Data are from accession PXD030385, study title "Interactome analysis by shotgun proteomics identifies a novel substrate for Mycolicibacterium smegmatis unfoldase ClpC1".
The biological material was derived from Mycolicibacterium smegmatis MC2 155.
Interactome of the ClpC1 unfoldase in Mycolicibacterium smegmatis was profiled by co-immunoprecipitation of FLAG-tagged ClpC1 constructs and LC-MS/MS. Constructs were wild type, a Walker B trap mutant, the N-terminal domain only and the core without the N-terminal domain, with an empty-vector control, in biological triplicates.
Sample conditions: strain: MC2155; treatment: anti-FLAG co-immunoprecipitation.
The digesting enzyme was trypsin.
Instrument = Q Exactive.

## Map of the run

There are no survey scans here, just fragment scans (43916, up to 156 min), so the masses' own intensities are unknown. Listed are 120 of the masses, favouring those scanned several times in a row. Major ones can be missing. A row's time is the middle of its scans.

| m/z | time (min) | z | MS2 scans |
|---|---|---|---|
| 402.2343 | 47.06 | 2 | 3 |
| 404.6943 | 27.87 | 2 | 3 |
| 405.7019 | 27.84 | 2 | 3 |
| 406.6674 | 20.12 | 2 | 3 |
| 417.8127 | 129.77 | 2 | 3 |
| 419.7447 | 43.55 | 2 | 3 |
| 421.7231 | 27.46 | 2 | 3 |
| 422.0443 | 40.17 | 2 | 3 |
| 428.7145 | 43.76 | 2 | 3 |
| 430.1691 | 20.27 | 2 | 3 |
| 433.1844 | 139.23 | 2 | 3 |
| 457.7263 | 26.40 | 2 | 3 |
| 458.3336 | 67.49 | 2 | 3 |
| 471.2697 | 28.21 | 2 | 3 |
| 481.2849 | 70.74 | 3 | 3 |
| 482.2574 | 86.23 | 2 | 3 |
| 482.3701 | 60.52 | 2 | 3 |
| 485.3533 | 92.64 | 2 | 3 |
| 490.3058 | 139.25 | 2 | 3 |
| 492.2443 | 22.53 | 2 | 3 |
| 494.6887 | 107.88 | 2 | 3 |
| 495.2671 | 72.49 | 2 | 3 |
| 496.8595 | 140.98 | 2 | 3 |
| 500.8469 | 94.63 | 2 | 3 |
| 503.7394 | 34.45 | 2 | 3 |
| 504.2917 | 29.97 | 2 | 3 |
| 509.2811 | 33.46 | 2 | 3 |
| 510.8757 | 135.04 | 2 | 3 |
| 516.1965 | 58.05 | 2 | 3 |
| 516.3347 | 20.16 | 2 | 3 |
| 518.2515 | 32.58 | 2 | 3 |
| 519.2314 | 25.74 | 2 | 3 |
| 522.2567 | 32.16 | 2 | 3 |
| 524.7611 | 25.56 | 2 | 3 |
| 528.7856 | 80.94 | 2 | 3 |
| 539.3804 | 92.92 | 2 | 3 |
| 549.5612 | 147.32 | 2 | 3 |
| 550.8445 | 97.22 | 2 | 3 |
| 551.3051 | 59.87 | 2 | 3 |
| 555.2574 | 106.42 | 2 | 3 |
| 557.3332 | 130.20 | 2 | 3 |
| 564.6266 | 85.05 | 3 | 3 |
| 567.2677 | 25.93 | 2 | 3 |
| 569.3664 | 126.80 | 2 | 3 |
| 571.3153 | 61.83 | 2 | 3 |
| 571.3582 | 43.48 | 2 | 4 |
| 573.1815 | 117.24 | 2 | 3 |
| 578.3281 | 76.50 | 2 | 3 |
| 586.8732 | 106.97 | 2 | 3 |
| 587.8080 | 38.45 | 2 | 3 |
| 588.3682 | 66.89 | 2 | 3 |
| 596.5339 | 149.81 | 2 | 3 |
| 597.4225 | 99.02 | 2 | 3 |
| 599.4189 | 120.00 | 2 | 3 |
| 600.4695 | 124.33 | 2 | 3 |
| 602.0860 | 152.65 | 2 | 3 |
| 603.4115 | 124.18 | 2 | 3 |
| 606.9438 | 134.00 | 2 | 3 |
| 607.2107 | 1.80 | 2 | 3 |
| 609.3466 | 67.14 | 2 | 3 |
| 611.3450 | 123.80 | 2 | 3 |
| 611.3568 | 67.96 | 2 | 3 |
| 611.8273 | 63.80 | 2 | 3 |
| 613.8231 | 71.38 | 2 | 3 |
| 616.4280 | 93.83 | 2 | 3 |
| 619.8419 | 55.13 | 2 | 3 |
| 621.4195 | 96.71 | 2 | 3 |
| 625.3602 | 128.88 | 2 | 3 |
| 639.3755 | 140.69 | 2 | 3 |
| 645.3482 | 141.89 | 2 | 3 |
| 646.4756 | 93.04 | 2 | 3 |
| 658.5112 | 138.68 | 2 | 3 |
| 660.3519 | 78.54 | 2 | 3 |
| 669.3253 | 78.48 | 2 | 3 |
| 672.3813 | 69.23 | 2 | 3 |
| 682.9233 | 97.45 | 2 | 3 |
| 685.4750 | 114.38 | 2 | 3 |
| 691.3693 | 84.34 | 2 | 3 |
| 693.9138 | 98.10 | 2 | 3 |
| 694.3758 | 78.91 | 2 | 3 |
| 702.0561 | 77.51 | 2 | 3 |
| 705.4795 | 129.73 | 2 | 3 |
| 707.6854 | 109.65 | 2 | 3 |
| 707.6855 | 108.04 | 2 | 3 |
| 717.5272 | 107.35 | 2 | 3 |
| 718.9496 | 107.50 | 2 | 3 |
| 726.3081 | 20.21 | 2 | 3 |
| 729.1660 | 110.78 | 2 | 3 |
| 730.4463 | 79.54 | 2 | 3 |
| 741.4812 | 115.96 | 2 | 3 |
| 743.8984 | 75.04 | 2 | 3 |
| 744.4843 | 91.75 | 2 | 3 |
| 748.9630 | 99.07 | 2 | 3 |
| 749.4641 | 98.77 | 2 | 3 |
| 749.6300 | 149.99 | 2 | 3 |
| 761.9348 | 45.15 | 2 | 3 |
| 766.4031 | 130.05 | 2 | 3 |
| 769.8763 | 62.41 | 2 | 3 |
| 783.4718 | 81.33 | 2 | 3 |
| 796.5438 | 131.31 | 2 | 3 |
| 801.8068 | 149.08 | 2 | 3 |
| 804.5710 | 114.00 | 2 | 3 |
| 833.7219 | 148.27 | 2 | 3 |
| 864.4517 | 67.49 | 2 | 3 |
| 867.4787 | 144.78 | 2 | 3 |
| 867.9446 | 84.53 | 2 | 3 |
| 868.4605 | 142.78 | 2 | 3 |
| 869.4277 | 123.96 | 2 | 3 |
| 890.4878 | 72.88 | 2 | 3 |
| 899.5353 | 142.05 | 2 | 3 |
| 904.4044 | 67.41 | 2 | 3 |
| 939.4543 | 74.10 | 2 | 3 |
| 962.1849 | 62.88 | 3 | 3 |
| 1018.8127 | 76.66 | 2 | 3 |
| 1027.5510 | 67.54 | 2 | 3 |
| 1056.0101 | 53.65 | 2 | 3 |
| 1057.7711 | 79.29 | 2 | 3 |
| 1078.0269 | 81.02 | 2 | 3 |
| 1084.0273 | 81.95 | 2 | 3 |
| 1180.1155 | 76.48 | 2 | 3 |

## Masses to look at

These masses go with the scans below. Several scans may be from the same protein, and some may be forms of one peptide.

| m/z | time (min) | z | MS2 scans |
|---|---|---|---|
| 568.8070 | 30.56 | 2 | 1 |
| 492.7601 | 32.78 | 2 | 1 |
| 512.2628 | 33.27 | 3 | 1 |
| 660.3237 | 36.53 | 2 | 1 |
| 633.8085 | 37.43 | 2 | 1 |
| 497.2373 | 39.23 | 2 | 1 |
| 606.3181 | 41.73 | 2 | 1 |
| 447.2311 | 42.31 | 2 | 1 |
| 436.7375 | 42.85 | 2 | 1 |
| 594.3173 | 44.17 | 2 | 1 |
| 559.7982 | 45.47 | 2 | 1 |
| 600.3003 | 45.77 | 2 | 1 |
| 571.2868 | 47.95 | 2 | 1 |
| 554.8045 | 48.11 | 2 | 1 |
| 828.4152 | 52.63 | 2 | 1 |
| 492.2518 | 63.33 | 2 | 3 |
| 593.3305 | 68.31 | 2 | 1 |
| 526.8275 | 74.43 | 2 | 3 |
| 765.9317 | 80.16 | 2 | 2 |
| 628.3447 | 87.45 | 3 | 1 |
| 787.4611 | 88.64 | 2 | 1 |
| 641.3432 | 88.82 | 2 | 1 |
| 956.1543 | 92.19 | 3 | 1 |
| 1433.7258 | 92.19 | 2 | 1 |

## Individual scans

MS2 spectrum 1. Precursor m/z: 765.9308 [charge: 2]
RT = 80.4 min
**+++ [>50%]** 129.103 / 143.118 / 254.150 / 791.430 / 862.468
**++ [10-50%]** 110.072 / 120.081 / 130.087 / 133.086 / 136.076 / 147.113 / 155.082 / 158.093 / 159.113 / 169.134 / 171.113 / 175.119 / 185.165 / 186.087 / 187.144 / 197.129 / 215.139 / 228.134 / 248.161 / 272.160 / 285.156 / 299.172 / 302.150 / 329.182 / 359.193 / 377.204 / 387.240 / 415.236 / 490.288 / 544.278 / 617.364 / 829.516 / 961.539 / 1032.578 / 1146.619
Annotated peaks: 147.11 (y1); 248.16 (y2); 377.20 (y3); 490.29 (y4); 791.43 (y7); 862.47 (y8); 961.54 (y9); 1032.58 (y10); 1146.62 (y11); 171.11 (b2); 272.16 (b3); 129.10 (y1-H2O); 130.09 (y1-NH3); 359.19 (y3-H2O); 254.15 (b3-H2O); 143.12 (a2); 155.08 (PG internal); 158.09 (NA-CO internal); 186.09 (NA internal); 187.14 (IT-CO internal); 197.13 (IT-H2O internal); 215.14 (IT internal); 228.13 (IN internal); 285.16 (NAV internal); 299.17 (INA internal); 302.15 (PGF internal); 329.18 (TIN internal); 415.24 (PGFI internal); 544.28 (PGFIE internal); 120.08 (imm. F)
Putative peptide: GITINAVAPGFIETK
Est. probability: 99%

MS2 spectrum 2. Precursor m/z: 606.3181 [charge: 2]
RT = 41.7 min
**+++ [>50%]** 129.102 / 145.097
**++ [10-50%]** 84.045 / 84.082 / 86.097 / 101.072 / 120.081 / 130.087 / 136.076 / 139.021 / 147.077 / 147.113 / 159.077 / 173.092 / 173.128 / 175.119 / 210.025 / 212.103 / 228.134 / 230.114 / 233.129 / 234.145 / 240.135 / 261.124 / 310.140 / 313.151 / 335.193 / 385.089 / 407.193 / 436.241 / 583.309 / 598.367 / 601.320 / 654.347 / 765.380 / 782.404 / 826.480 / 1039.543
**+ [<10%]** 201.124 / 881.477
Annotated peaks: 147.11 (y1); 234.15 (y2); 335.19 (y3); 436.24 (y4); 583.31 (y5); 654.35 (y6); 782.40 (y7); 881.48 (y8); 1039.54 (y10); 173.09 (b2); 230.11 (b3); 129.10 (y1-H2O); 130.09 (y1-NH3); 765.38 (y7-NH3); 212.10 (b3-H2O); 313.15 (b4-H2O); 145.10 (a2); 159.08 (GT internal); 173.13 (TV-CO internal); 201.12 (TV internal); 228.13 (VQ internal); 84.05 (imm. Q-NH3); 84.08 (imm. K-NH3); 101.07 (imm. Q); 120.08 (imm. F)
Putative peptide: TAGTVQAFTTSK
Est. probability: 99%

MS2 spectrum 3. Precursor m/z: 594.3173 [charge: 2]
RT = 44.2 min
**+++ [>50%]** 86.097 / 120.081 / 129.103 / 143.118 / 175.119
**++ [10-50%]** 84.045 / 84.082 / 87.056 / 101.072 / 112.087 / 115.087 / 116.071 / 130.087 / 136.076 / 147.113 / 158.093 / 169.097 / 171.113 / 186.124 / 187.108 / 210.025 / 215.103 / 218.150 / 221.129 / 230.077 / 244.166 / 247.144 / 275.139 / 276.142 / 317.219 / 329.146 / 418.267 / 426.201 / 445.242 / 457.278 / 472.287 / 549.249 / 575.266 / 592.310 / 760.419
Annotated peaks: 147.11 (y1); 218.15 (y2); 317.22 (y3); 418.27 (y4); 760.42 (y7); 215.10 (b2); 329.15 (b3); 129.10 (y1-H2O); 130.09 (y1-NH3); 187.11 (a2); 84.08 (imm. K-NH3); 86.10 (imm. L/I); 87.06 (imm. N)
Putative peptide: VDNVDNLTVAK
Est. probability: 99%

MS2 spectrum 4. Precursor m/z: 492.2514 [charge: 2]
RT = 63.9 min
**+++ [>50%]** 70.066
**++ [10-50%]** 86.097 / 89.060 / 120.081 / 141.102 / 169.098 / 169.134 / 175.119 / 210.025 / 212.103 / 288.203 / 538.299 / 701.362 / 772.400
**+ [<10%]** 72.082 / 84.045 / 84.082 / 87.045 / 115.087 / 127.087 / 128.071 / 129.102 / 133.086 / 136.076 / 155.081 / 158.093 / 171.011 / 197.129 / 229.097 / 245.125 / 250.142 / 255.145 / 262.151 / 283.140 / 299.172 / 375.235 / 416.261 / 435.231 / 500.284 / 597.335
Annotated peaks: 175.12 (y1); 262.15 (y2); 375.24 (y3); 538.30 (y4); 701.36 (y5); 772.40 (y6); 435.23 (y7++); 212.10 (b3); 283.14 (b4); 158.09 (y1-NH3); 245.13 (y2-NH3); 255.15 (a4); 127.09 (GP-CO internal); 141.10 (PA-CO internal); 155.08 (GP internal); 169.10 (PA internal); 70.07 (imm. P); 86.10 (imm. L/I); 136.08 (imm. Y)
Putative peptide: GGPAYYLSR
Est. probability: 99%

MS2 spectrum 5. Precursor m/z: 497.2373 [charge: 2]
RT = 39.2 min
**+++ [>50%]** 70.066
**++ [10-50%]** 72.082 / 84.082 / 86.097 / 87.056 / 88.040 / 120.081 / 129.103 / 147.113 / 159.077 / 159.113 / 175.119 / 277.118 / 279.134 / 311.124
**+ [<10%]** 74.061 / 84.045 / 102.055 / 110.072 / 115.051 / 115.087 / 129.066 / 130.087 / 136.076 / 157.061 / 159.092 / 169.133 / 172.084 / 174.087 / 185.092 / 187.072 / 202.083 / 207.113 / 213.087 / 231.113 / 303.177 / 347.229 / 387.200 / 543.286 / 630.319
Annotated peaks: 147.11 (y1); 347.23 (y3); 202.08 (b2); 129.10 (y1-H2O); 130.09 (y1-NH3); 87.06 (a1); 174.09 (a2); 72.08 (imm. V); 74.06 (imm. T); 84.08 (imm. K-NH3); 88.04 (imm. D); 159.09 (imm. W)
Putative peptide: NSDGSWTVK
Est. probability: 90%

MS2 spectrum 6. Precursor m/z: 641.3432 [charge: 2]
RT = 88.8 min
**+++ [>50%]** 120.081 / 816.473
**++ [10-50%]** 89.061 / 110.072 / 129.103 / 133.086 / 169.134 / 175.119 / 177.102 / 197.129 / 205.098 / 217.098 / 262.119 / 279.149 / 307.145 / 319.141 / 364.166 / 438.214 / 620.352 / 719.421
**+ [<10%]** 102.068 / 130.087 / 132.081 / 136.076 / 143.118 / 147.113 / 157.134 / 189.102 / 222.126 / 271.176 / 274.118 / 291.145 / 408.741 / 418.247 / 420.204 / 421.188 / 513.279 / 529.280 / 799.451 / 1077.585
Annotated peaks: 175.12 (y1); 620.35 (y6); 719.42 (y7); 816.47 (y8); 408.74 (y8++); 1077.59 (y11); 205.10 (b2); 262.12 (b3); 319.14 (b4); 271.18 (y2-NH3); 418.25 (y3-NH3); 799.45 (y8-NH3); 177.10 (a2); 291.15 (a4); 169.13 (PV-CO internal); 197.13 (PV internal); 529.28 (PVGGAF internal); 120.08 (imm. F)
Putative peptide: GFGGFPVGGAFLR
Est. probability: 99%

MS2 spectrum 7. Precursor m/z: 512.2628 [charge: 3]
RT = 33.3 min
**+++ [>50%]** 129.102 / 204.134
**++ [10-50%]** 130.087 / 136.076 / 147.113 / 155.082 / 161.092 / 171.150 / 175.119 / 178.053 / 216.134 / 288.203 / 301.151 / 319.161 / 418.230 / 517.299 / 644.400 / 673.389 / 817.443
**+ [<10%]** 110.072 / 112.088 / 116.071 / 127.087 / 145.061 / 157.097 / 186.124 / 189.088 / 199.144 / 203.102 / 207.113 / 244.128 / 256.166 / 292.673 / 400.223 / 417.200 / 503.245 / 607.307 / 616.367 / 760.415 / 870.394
Annotated peaks: 147.11 (y1); 204.13 (y2); 319.16 (y3); 418.23 (y4); 517.30 (y5); 616.37 (y6); 673.39 (y7); 760.42 (y8); 817.44 (y9); 216.13 (b2); 503.25 (b5); 129.10 (y1-H2O); 130.09 (y1-NH3); 186.12 (y2-H2O); 301.15 (y3-H2O); 400.22 (y4-H2O); 145.06 (GS internal); 157.10 (GV internal); 171.15 (VV-CO internal); 199.14 (VV internal); 244.13 (SGV internal); 256.17 (GVV internal)
Putative peptide: SKTEGSQGSGVVVDGK
Est. probability: 99%

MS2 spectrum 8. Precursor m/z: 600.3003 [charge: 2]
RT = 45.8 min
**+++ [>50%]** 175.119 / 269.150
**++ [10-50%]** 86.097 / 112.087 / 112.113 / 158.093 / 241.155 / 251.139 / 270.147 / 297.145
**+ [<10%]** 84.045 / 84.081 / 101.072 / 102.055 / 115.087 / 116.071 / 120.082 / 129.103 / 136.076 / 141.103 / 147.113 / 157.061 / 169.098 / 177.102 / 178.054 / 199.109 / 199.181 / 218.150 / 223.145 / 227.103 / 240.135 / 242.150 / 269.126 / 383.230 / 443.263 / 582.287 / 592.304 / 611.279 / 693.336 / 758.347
Annotated peaks: 175.12 (y1); 158.09 (y1-NH3); 116.07 (a1); 240.14 (PAA internal); 84.05 (imm. E-H2O); 102.06 (imm. E); 112.09 (imm. R-NH3)
Putative peptide: (ac)-TEPAAEVSTPR
Est. probability: 60%

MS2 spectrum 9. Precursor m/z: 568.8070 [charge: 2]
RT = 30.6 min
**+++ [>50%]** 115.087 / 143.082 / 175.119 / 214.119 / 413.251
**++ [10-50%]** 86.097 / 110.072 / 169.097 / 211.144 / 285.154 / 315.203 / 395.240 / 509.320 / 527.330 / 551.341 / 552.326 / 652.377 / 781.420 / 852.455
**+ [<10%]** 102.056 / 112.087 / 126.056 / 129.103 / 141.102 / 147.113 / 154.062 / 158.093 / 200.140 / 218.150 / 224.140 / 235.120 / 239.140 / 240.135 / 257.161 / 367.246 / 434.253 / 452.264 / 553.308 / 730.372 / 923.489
Annotated peaks: 147.11 (y1); 218.15 (y2); 315.20 (y3); 452.26 (y4); 553.31 (y5); 652.38 (y6); 781.42 (y7); 852.46 (y8); 923.49 (y9); 143.08 (b2); 214.12 (b3); 285.15 (b4); 129.10 (y1-H2O); 200.14 (y2-H2O); 434.25 (y4-H2O); 115.09 (a2); 257.16 (a4); 141.10 (PA-CO internal); 169.10 (PA internal); 235.12 (HP internal); 102.06 (imm. E); 110.07 (imm. H)
Putative peptide: AAAAAEVTHPAK
Est. probability: 99%

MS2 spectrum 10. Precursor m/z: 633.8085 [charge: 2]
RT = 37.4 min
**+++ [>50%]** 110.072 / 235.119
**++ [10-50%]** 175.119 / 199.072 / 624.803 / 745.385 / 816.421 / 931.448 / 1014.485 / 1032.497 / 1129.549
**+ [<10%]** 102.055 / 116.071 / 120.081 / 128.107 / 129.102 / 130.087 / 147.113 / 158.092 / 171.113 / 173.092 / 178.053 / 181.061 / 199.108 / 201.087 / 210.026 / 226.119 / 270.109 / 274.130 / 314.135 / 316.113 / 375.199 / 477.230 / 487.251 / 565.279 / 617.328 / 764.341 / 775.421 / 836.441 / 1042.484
Annotated peaks: 175.12 (y1); 375.20 (y3); 617.33 (y5); 745.39 (y7); 816.42 (y8); 931.45 (y9); 1032.50 (y10); 1129.55 (y11); 565.28 (y11++); 235.12 (b2); 158.09 (y1-NH3); 1014.49 (y10-H2O); 624.80 (precursor-H2O++); 171.11 (PT-CO internal); 173.09 (EA-CO internal); 199.11 (PT internal); 201.09 (EA internal); 314.14 (PTD internal); 102.06 (imm. E); 110.07 (imm. H)
Putative peptide: HPTDAGALEAER
Est. probability: 99%

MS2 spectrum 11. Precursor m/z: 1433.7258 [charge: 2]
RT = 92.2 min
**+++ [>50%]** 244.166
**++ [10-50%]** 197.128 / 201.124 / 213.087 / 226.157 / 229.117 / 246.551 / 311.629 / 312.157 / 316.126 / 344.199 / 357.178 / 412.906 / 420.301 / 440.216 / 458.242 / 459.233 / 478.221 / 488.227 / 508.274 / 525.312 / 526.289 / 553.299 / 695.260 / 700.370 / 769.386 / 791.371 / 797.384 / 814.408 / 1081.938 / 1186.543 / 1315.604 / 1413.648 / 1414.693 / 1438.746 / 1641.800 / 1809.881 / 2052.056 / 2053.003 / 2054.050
Annotated peaks: 244.17 (y2); 1186.54 (y9); 1641.80 (y14); 2052.06 (y18); 357.18 (b4); 553.30 (b6); 700.37 (b7); 814.41 (b8); 226.16 (y2-H2O); 797.38 (b8-NH3); 312.16 (DPV internal); 344.20 (PVF internal); 458.24 (PVFN internal); 526.29 (PLSLD internal)
Putative peptide: AGIDPVFNPLSLDIVGATFWETYDPK selected as M+1
Est. probability: 90%

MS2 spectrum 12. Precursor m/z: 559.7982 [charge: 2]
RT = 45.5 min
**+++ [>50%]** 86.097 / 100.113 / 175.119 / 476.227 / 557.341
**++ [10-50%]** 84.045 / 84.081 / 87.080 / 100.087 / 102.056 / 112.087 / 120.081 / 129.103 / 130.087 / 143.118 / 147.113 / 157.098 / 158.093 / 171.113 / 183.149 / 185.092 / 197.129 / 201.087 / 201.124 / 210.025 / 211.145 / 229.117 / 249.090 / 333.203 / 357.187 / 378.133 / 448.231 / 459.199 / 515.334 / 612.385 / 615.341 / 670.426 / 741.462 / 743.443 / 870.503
Annotated peaks: 175.12 (y1); 557.34 (y5); 670.43 (y6); 741.46 (y7); 870.50 (y8); 249.09 (b2); 378.13 (b3); 158.09 (y1-NH3); 185.09 (b2-CH4SO); 84.05 (imm. E-H2O); 86.10 (imm. L/I); 102.06 (imm. E); 112.09 (imm. R-NH3)
Putative peptide: M(ox)TEAIPLATR
Est. probability: 99%

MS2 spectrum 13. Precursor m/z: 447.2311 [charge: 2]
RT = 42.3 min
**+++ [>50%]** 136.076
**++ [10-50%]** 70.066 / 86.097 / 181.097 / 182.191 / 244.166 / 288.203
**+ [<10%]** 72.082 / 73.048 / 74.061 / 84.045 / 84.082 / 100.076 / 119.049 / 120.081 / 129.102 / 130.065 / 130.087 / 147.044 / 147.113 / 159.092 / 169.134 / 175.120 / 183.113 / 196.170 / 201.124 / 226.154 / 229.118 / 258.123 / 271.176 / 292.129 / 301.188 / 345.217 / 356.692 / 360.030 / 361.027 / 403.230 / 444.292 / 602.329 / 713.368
Annotated peaks: 147.11 (y1); 244.17 (y2); 345.22 (y3); 602.33 (y5); 292.13 (b2); 129.10 (y1-H2O); 130.09 (y1-NH3); 226.15 (y2-H2O); 713.37 (y6-NH3); 356.69 (y6-H2O++); 258.12 (AW internal); 70.07 (imm. P); 74.06 (imm. T); 84.05 (imm. Q-NH3); 84.08 (imm. K-NH3); 136.08 (imm. Y); 159.09 (imm. W)
Putative peptide: YQAWTPK
Est. probability: 95%

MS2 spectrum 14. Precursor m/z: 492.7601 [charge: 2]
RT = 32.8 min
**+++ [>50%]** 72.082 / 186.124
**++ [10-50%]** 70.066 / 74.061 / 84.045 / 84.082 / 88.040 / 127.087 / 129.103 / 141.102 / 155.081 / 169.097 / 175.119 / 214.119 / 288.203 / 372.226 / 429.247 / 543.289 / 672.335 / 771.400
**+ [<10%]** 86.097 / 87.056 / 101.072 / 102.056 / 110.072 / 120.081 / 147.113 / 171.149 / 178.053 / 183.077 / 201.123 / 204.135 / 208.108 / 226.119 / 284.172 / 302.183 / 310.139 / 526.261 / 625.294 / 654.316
Annotated peaks: 147.11 (y1); 204.14 (y2); 372.23 (y4); 429.25 (y5); 543.29 (y6); 672.34 (y7); 771.40 (y8); 214.12 (b2); 129.10 (y1-H2O); 526.26 (y6-NH3); 654.32 (y7-H2O); 87.06 (a1); 186.12 (a2); 127.09 (GP-CO internal); 141.10 (PA-CO internal); 155.08 (GP internal); 169.10 (PA internal); 226.12 (GPA internal); 70.07 (imm. P); 72.08 (imm. V); 84.05 (imm. E-H2O); 84.08 (imm. K-NH3); 102.06 (imm. E)
Putative peptide: NVVENGPAGK
Est. probability: 99%

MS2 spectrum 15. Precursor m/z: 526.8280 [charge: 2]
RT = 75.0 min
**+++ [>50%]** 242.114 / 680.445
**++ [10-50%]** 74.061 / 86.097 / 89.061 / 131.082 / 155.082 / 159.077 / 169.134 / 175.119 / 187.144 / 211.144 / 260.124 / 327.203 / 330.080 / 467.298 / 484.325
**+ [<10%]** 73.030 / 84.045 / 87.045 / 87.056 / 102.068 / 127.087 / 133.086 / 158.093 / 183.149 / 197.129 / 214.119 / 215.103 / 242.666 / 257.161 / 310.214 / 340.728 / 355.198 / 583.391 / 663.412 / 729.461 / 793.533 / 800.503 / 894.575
Annotated peaks: 175.12 (y1); 484.33 (y4); 583.39 (y5); 680.45 (y6); 340.73 (y6++); 793.53 (y7); 894.58 (y8); 159.08 (b2); 260.12 (b3); 158.09 (y1-NH3); 257.16 (y2-NH3); 467.30 (y4-NH3); 242.11 (b3-H2O); 355.20 (b4-H2O); 131.08 (a2); 169.13 (PV-CO internal); 183.15 (IP-CO internal); 197.13 (PV internal); 211.14 (IP internal); 310.21 (IPV internal); 74.06 (imm. T); 86.10 (imm. L/I)
Putative peptide: SATIPVPIVR
Est. probability: 99%

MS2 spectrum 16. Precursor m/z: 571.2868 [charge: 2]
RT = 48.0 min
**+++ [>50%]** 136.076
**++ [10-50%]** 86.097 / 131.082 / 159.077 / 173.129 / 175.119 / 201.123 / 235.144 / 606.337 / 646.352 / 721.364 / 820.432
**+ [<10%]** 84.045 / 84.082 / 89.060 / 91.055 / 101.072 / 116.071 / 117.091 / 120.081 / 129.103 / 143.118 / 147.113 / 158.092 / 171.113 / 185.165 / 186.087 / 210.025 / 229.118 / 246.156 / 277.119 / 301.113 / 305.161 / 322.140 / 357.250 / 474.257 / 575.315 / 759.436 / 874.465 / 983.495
Annotated peaks: 175.12 (y1); 606.34 (y5); 721.36 (y6); 820.43 (y7); 983.50 (y8); 159.08 (b2); 322.14 (b3); 158.09 (y1-NH3); 305.16 (y2-NH3); 131.08 (a2); 186.09 (GQ internal); 301.11 (DGQ internal); 84.05 (imm. Q-NH3); 101.07 (imm. Q); 120.08 (imm. F); 136.08 (imm. Y)
Putative peptide: SAYVDGQVFR
Est. probability: 99%

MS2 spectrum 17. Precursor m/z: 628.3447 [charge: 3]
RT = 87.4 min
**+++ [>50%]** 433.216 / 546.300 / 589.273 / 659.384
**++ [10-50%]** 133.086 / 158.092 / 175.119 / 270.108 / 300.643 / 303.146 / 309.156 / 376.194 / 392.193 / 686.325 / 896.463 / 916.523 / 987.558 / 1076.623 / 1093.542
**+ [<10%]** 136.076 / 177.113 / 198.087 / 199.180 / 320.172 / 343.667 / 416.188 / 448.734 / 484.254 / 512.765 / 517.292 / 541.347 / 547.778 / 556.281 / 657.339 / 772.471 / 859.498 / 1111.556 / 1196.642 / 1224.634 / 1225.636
Annotated peaks: 175.12 (y1); 376.19 (y4); 433.22 (y5); 546.30 (y6); 659.38 (y7); 772.47 (y8); 859.50 (y9); 916.52 (y10); 987.56 (y11); 320.17 (b2); 589.27 (b5); 686.33 (b6); 343.67 (b6++); 392.19 (b7++); 896.46 (b8); 448.73 (b8++); 484.25 (b9++); 512.77 (b10++); 1111.56 (b11); 556.28 (b11++); 1224.63 (b12); 158.09 (y1-NH3); 416.19 (y5-NH3); 303.15 (b2-NH3); 1093.54 (b11-H2O); 1196.64 (a12); 270.11 (PGD internal); 136.08 (imm. Y); 1225.64 (b12 13C)
Putative peptide: YRPGDPPLAGSLLIGGSGR
Est. probability: 99%

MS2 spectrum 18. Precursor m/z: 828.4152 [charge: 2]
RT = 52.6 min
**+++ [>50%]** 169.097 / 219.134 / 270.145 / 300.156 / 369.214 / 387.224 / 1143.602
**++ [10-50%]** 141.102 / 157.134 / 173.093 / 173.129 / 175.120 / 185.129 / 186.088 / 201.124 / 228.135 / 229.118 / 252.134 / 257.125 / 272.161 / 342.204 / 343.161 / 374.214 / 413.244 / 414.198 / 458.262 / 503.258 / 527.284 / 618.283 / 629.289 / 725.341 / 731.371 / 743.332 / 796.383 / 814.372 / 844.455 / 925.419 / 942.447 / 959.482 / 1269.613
Annotated peaks: 219.13 (y2); 387.22 (y4); 458.26 (y5); 229.12 (b2); 527.28 (b5); 942.45 (b9); 1269.61 (b13); 272.16 (y3-H2O); 369.21 (y4-H2O); 725.34 (b7-NH3); 796.38 (b8-NH3); 925.42 (b9-NH3); 201.12 (a2); 252.13 (PAT-H2O internal); 257.13 (AAN internal); 270.15 (PAT internal); 343.16 (DVQ internal); 414.20 (DVQA internal)
Putative peptide: LDVQANTAEAANAPATV
Est. probability: 90%

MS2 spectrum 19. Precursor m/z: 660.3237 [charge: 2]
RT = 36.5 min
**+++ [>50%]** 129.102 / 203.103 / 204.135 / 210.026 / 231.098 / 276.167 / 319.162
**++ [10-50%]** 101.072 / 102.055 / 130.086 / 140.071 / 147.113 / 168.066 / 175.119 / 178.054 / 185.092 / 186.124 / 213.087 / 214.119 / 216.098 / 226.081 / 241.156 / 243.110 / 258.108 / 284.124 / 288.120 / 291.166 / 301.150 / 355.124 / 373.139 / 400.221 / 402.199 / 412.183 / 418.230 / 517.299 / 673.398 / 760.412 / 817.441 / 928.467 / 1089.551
Compared with scan 7, the neutral mass is about 215.13 Da lighter. Shared peaks include scan 7's y1, y2, y3, y4, y5 and y9. Moved by the same mass: that scan's b5 to 288.12 (b3 here).
Annotated peaks: 147.11 (y1); 204.14 (y2); 319.16 (y3); 418.23 (y4); 517.30 (y5); 817.44 (y9); 1089.55 (y12); 231.10 (b2); 288.12 (b3); 129.10 (y1-H2O); 130.09 (y1-NH3); 186.12 (y2-H2O); 301.15 (y3-H2O); 400.22 (y4-H2O); 928.47 (y10-NH3); 213.09 (b2-H2O); 203.10 (a2); 216.10 (SQ internal); 101.07 (imm. Q); 102.06 (imm. E)
Putative peptide: TEGSQGSGVVVDGK
Est. probability: 90%

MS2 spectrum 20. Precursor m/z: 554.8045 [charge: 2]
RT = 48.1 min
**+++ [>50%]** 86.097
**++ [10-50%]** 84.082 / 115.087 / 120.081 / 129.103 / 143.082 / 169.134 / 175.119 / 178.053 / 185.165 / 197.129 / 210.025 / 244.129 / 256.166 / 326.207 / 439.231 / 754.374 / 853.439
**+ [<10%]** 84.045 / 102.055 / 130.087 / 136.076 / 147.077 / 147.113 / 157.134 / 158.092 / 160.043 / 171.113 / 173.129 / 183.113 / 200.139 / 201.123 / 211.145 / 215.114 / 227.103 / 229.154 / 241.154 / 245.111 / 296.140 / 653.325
Annotated peaks: 175.12 (y1); 439.23 (y3); 653.33 (y5); 754.37 (y6); 853.44 (y7); 143.08 (b2); 256.17 (b3); 158.09 (y1-NH3); 115.09 (a2); 173.13 (VT-CO internal); 183.11 (VT-H2O internal); 201.12 (VT internal); 86.10 (imm. L/I); 136.08 (imm. Y)
Putative peptide: AALVTVDTYR
Est. probability: 99%

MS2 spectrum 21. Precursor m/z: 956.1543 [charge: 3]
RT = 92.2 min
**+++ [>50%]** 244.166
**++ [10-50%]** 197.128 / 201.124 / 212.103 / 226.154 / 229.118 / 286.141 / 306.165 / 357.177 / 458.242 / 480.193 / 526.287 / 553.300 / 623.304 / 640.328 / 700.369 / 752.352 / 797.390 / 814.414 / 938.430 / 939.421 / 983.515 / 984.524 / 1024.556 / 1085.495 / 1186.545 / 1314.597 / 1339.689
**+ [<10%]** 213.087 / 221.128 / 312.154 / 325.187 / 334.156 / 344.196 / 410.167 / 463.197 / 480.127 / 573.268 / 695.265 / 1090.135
Annotated peaks: 244.17 (y2); 623.30 (y5); 312.15 (y5++); 752.35 (y6); 938.43 (y7); 1085.50 (y8); 1186.55 (y9); 1314.60 (y11); 357.18 (b4); 553.30 (b6); 700.37 (b7); 814.41 (b8); 1024.56 (b10); 1339.69 (b13); 226.15 (y2-H2O); 797.39 (b8-NH3); 197.13 (PV internal); 201.12 (LS internal); 212.10 (NP internal); 213.09 (DP internal); 229.12 (ID internal); 286.14 (GID internal); 325.19 (NPL internal); 334.16 (FW internal); 344.20 (PVF internal); 458.24 (PVFN internal); 463.20 (FWE internal); 526.29 (PLSLD internal)
Putative peptide: AGIDPVFNPLSLDIVGATFWETYDPK selected as M+1
Est. probability: 99%

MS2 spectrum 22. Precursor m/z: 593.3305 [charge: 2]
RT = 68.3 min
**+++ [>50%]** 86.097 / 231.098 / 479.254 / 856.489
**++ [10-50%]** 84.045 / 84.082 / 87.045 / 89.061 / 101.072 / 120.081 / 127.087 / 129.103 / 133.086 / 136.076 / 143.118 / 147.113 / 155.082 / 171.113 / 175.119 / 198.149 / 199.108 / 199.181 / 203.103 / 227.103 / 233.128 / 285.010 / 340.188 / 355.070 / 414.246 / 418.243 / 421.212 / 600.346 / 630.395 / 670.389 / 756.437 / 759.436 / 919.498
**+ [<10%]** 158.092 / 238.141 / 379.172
Annotated peaks: 175.12 (y1); 418.24 (y4); 630.40 (y6); 759.44 (y7); 856.49 (y8); 231.10 (b2); 158.09 (y1-NH3); 203.10 (a2); 340.19 (PEL internal); 84.05 (imm. E-H2O); 86.10 (imm. L/I)
Putative peptide: TEVPELVGVSR
Est. probability: 99%

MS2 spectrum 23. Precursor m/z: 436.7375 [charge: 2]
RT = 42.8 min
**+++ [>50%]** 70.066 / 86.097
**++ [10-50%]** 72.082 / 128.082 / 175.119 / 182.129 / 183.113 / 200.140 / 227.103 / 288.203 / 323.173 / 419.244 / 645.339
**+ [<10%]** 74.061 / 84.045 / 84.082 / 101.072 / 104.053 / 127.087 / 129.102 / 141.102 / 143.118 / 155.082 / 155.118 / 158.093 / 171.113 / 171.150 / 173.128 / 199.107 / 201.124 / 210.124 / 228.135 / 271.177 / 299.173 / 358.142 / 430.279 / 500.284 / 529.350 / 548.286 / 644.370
Annotated peaks: 175.12 (y1); 288.20 (y2); 419.24 (y3); 548.29 (y4); 645.34 (y5); 323.17 (y5++); 228.14 (b2); 158.09 (y1-NH3); 271.18 (y2-NH3); 210.12 (b2-H2O); 101.07 (a1); 200.14 (a2); 199.11 (PE-CO internal); 227.10 (PE internal); 358.14 (PEM internal); 70.07 (imm. P); 72.08 (imm. V); 84.05 (imm. E-H2O); 86.10 (imm. L/I); 104.05 (imm. M)
Putative peptide: QVPEMIR
Est. probability: 99%

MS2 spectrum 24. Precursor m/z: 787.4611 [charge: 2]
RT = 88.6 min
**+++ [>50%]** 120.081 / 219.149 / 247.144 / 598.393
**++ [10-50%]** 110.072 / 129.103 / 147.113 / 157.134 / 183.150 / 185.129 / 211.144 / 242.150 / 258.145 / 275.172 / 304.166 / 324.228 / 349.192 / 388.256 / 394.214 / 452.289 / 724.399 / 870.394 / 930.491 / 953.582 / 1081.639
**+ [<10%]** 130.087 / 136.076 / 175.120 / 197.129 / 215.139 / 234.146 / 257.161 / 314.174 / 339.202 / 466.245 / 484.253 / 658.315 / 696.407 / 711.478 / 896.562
Annotated peaks: 147.11 (y1); 275.17 (y2); 388.26 (y3); 598.39 (y5); 711.48 (y6); 896.56 (y9); 953.58 (y10); 1081.64 (y12); 247.14 (b2); 394.21 (b3); 129.10 (y1-H2O); 130.09 (y1-NH3); 257.16 (y2-H2O); 258.15 (y2-NH3); 219.15 (a2); 157.13 (AL-CO internal); 183.15 (LP-CO internal); 185.13 (AL internal); 211.14 (LP internal); 242.15 (LQ internal); 304.17 (FVG internal); 324.23 (LPL internal); 339.20 (GALP internal); 452.29 (PLLQ internal); 120.08 (imm. F)
Putative peptide: FVFVGAGGGALPLLQK
Est. probability: 99%

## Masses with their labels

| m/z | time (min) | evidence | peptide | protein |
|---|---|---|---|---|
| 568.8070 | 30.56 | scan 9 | AAAAAEVTHPAK | Amino acid carrier protein (A0QRB1) |
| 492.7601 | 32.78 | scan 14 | NVVENGPAGK | Trypsin (A0R2D2) |
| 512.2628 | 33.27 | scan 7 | SKTEGSQGSGVVVDGK | Trypsin (A0R2D2) |
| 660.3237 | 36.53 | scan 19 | TEGSQGSGVVVDGK | Trypsin (A0R2D2) |
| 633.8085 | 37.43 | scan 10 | HPTDAGALEAER | Trypsin (A0R2D2) |
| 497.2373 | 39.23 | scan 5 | NSDGSWTVK | mqo |
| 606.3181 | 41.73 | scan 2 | TAGTVQAFTTSK | Trypsin (A0R2D2) |
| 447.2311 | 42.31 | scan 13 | YQAWTPK | mqo |
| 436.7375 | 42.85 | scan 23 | QVPEMIR | Amino acid carrier protein (A0QRB1) |
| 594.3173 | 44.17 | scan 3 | VDNVDNLTVAK | Trypsin (A0R2D2) |
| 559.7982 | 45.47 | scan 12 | M(ox)TEAIPLATR | fabG4 |
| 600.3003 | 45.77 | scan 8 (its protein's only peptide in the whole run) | (ac)-TEPAAEVSTPR (uncertain) | Pks14 protein (A0R1W6), if the peptide is right (rests on one peptide) |
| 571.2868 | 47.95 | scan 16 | SAYVDGQVFR | fabG4 |
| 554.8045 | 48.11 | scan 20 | AALVTVDTYR | Aminopeptidase N (I7FI17) |
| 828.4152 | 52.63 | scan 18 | LDVQANTAEAANAPATV | mqo |
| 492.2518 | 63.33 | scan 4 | GGPAYYLSR | Amino acid carrier protein (A0QRB1) |
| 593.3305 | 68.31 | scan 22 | TEVPELVGVSR | Aminopeptidase N (I7FI17) |
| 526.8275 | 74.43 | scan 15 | SATIPVPIVR | Amino acid carrier protein (A0QRB1) |
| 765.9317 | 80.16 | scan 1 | GITINAVAPGFIETK | fabG4 |
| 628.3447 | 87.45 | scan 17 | YRPGDPPLAGSLLIGGSGR | fabG4 |
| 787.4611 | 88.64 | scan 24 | FVFVGAGGGALPLLQK | mqo |
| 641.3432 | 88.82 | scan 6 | GFGGFPVGGAFLR | mqo |
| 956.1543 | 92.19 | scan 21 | AGIDPVFNPLSLDIVGATFWETYDPK selected as M+1 | Amino acid carrier protein (A0QRB1) |
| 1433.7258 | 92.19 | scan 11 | AGIDPVFNPLSLDIVGATFWETYDPK selected as M+1 | Amino acid carrier protein (A0QRB1) |

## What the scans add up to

- Scans 1, 12, 16 and 17: 4 peptides of 3-oxoacyl-acyl-carrier protein reductase FabG4 (fabG4, I7G1P3). These scans cover residues 33-51, 182-191 and 378-402 of its 450 residues.
- Scans 2, 3, 7, 10, 14 and 19: 6 peptides of Trypsin (MSMEG_5070, A0R2D2). These scans cover residues 81-92, 169-180, 214-229, 279-289 and 428-437 of its 498 residues.
- Scans 4, 9, 11, 15, 21 and 23: 5 peptides of Amino acid carrier protein (MSMEG_1052, A0QRB1). These scans cover residues 39-45, 127-135, 284-295, 401-410 and 479-504 of its 514 residues.
- Scans 5, 6, 13, 18 and 24: 5 peptides of Probable malate:quinone oxidoreductase (mqo, A0QVL2). These scans cover residues 218-226, 242-257, 265-277, 456-462 and 494-510 of its 510 residues.
- Scans 20 and 22: 2 peptides of Aminopeptidase N (MSMEI_4573, I7FI17). These scans cover residues 15-24 and 518-528 of its 860 residues.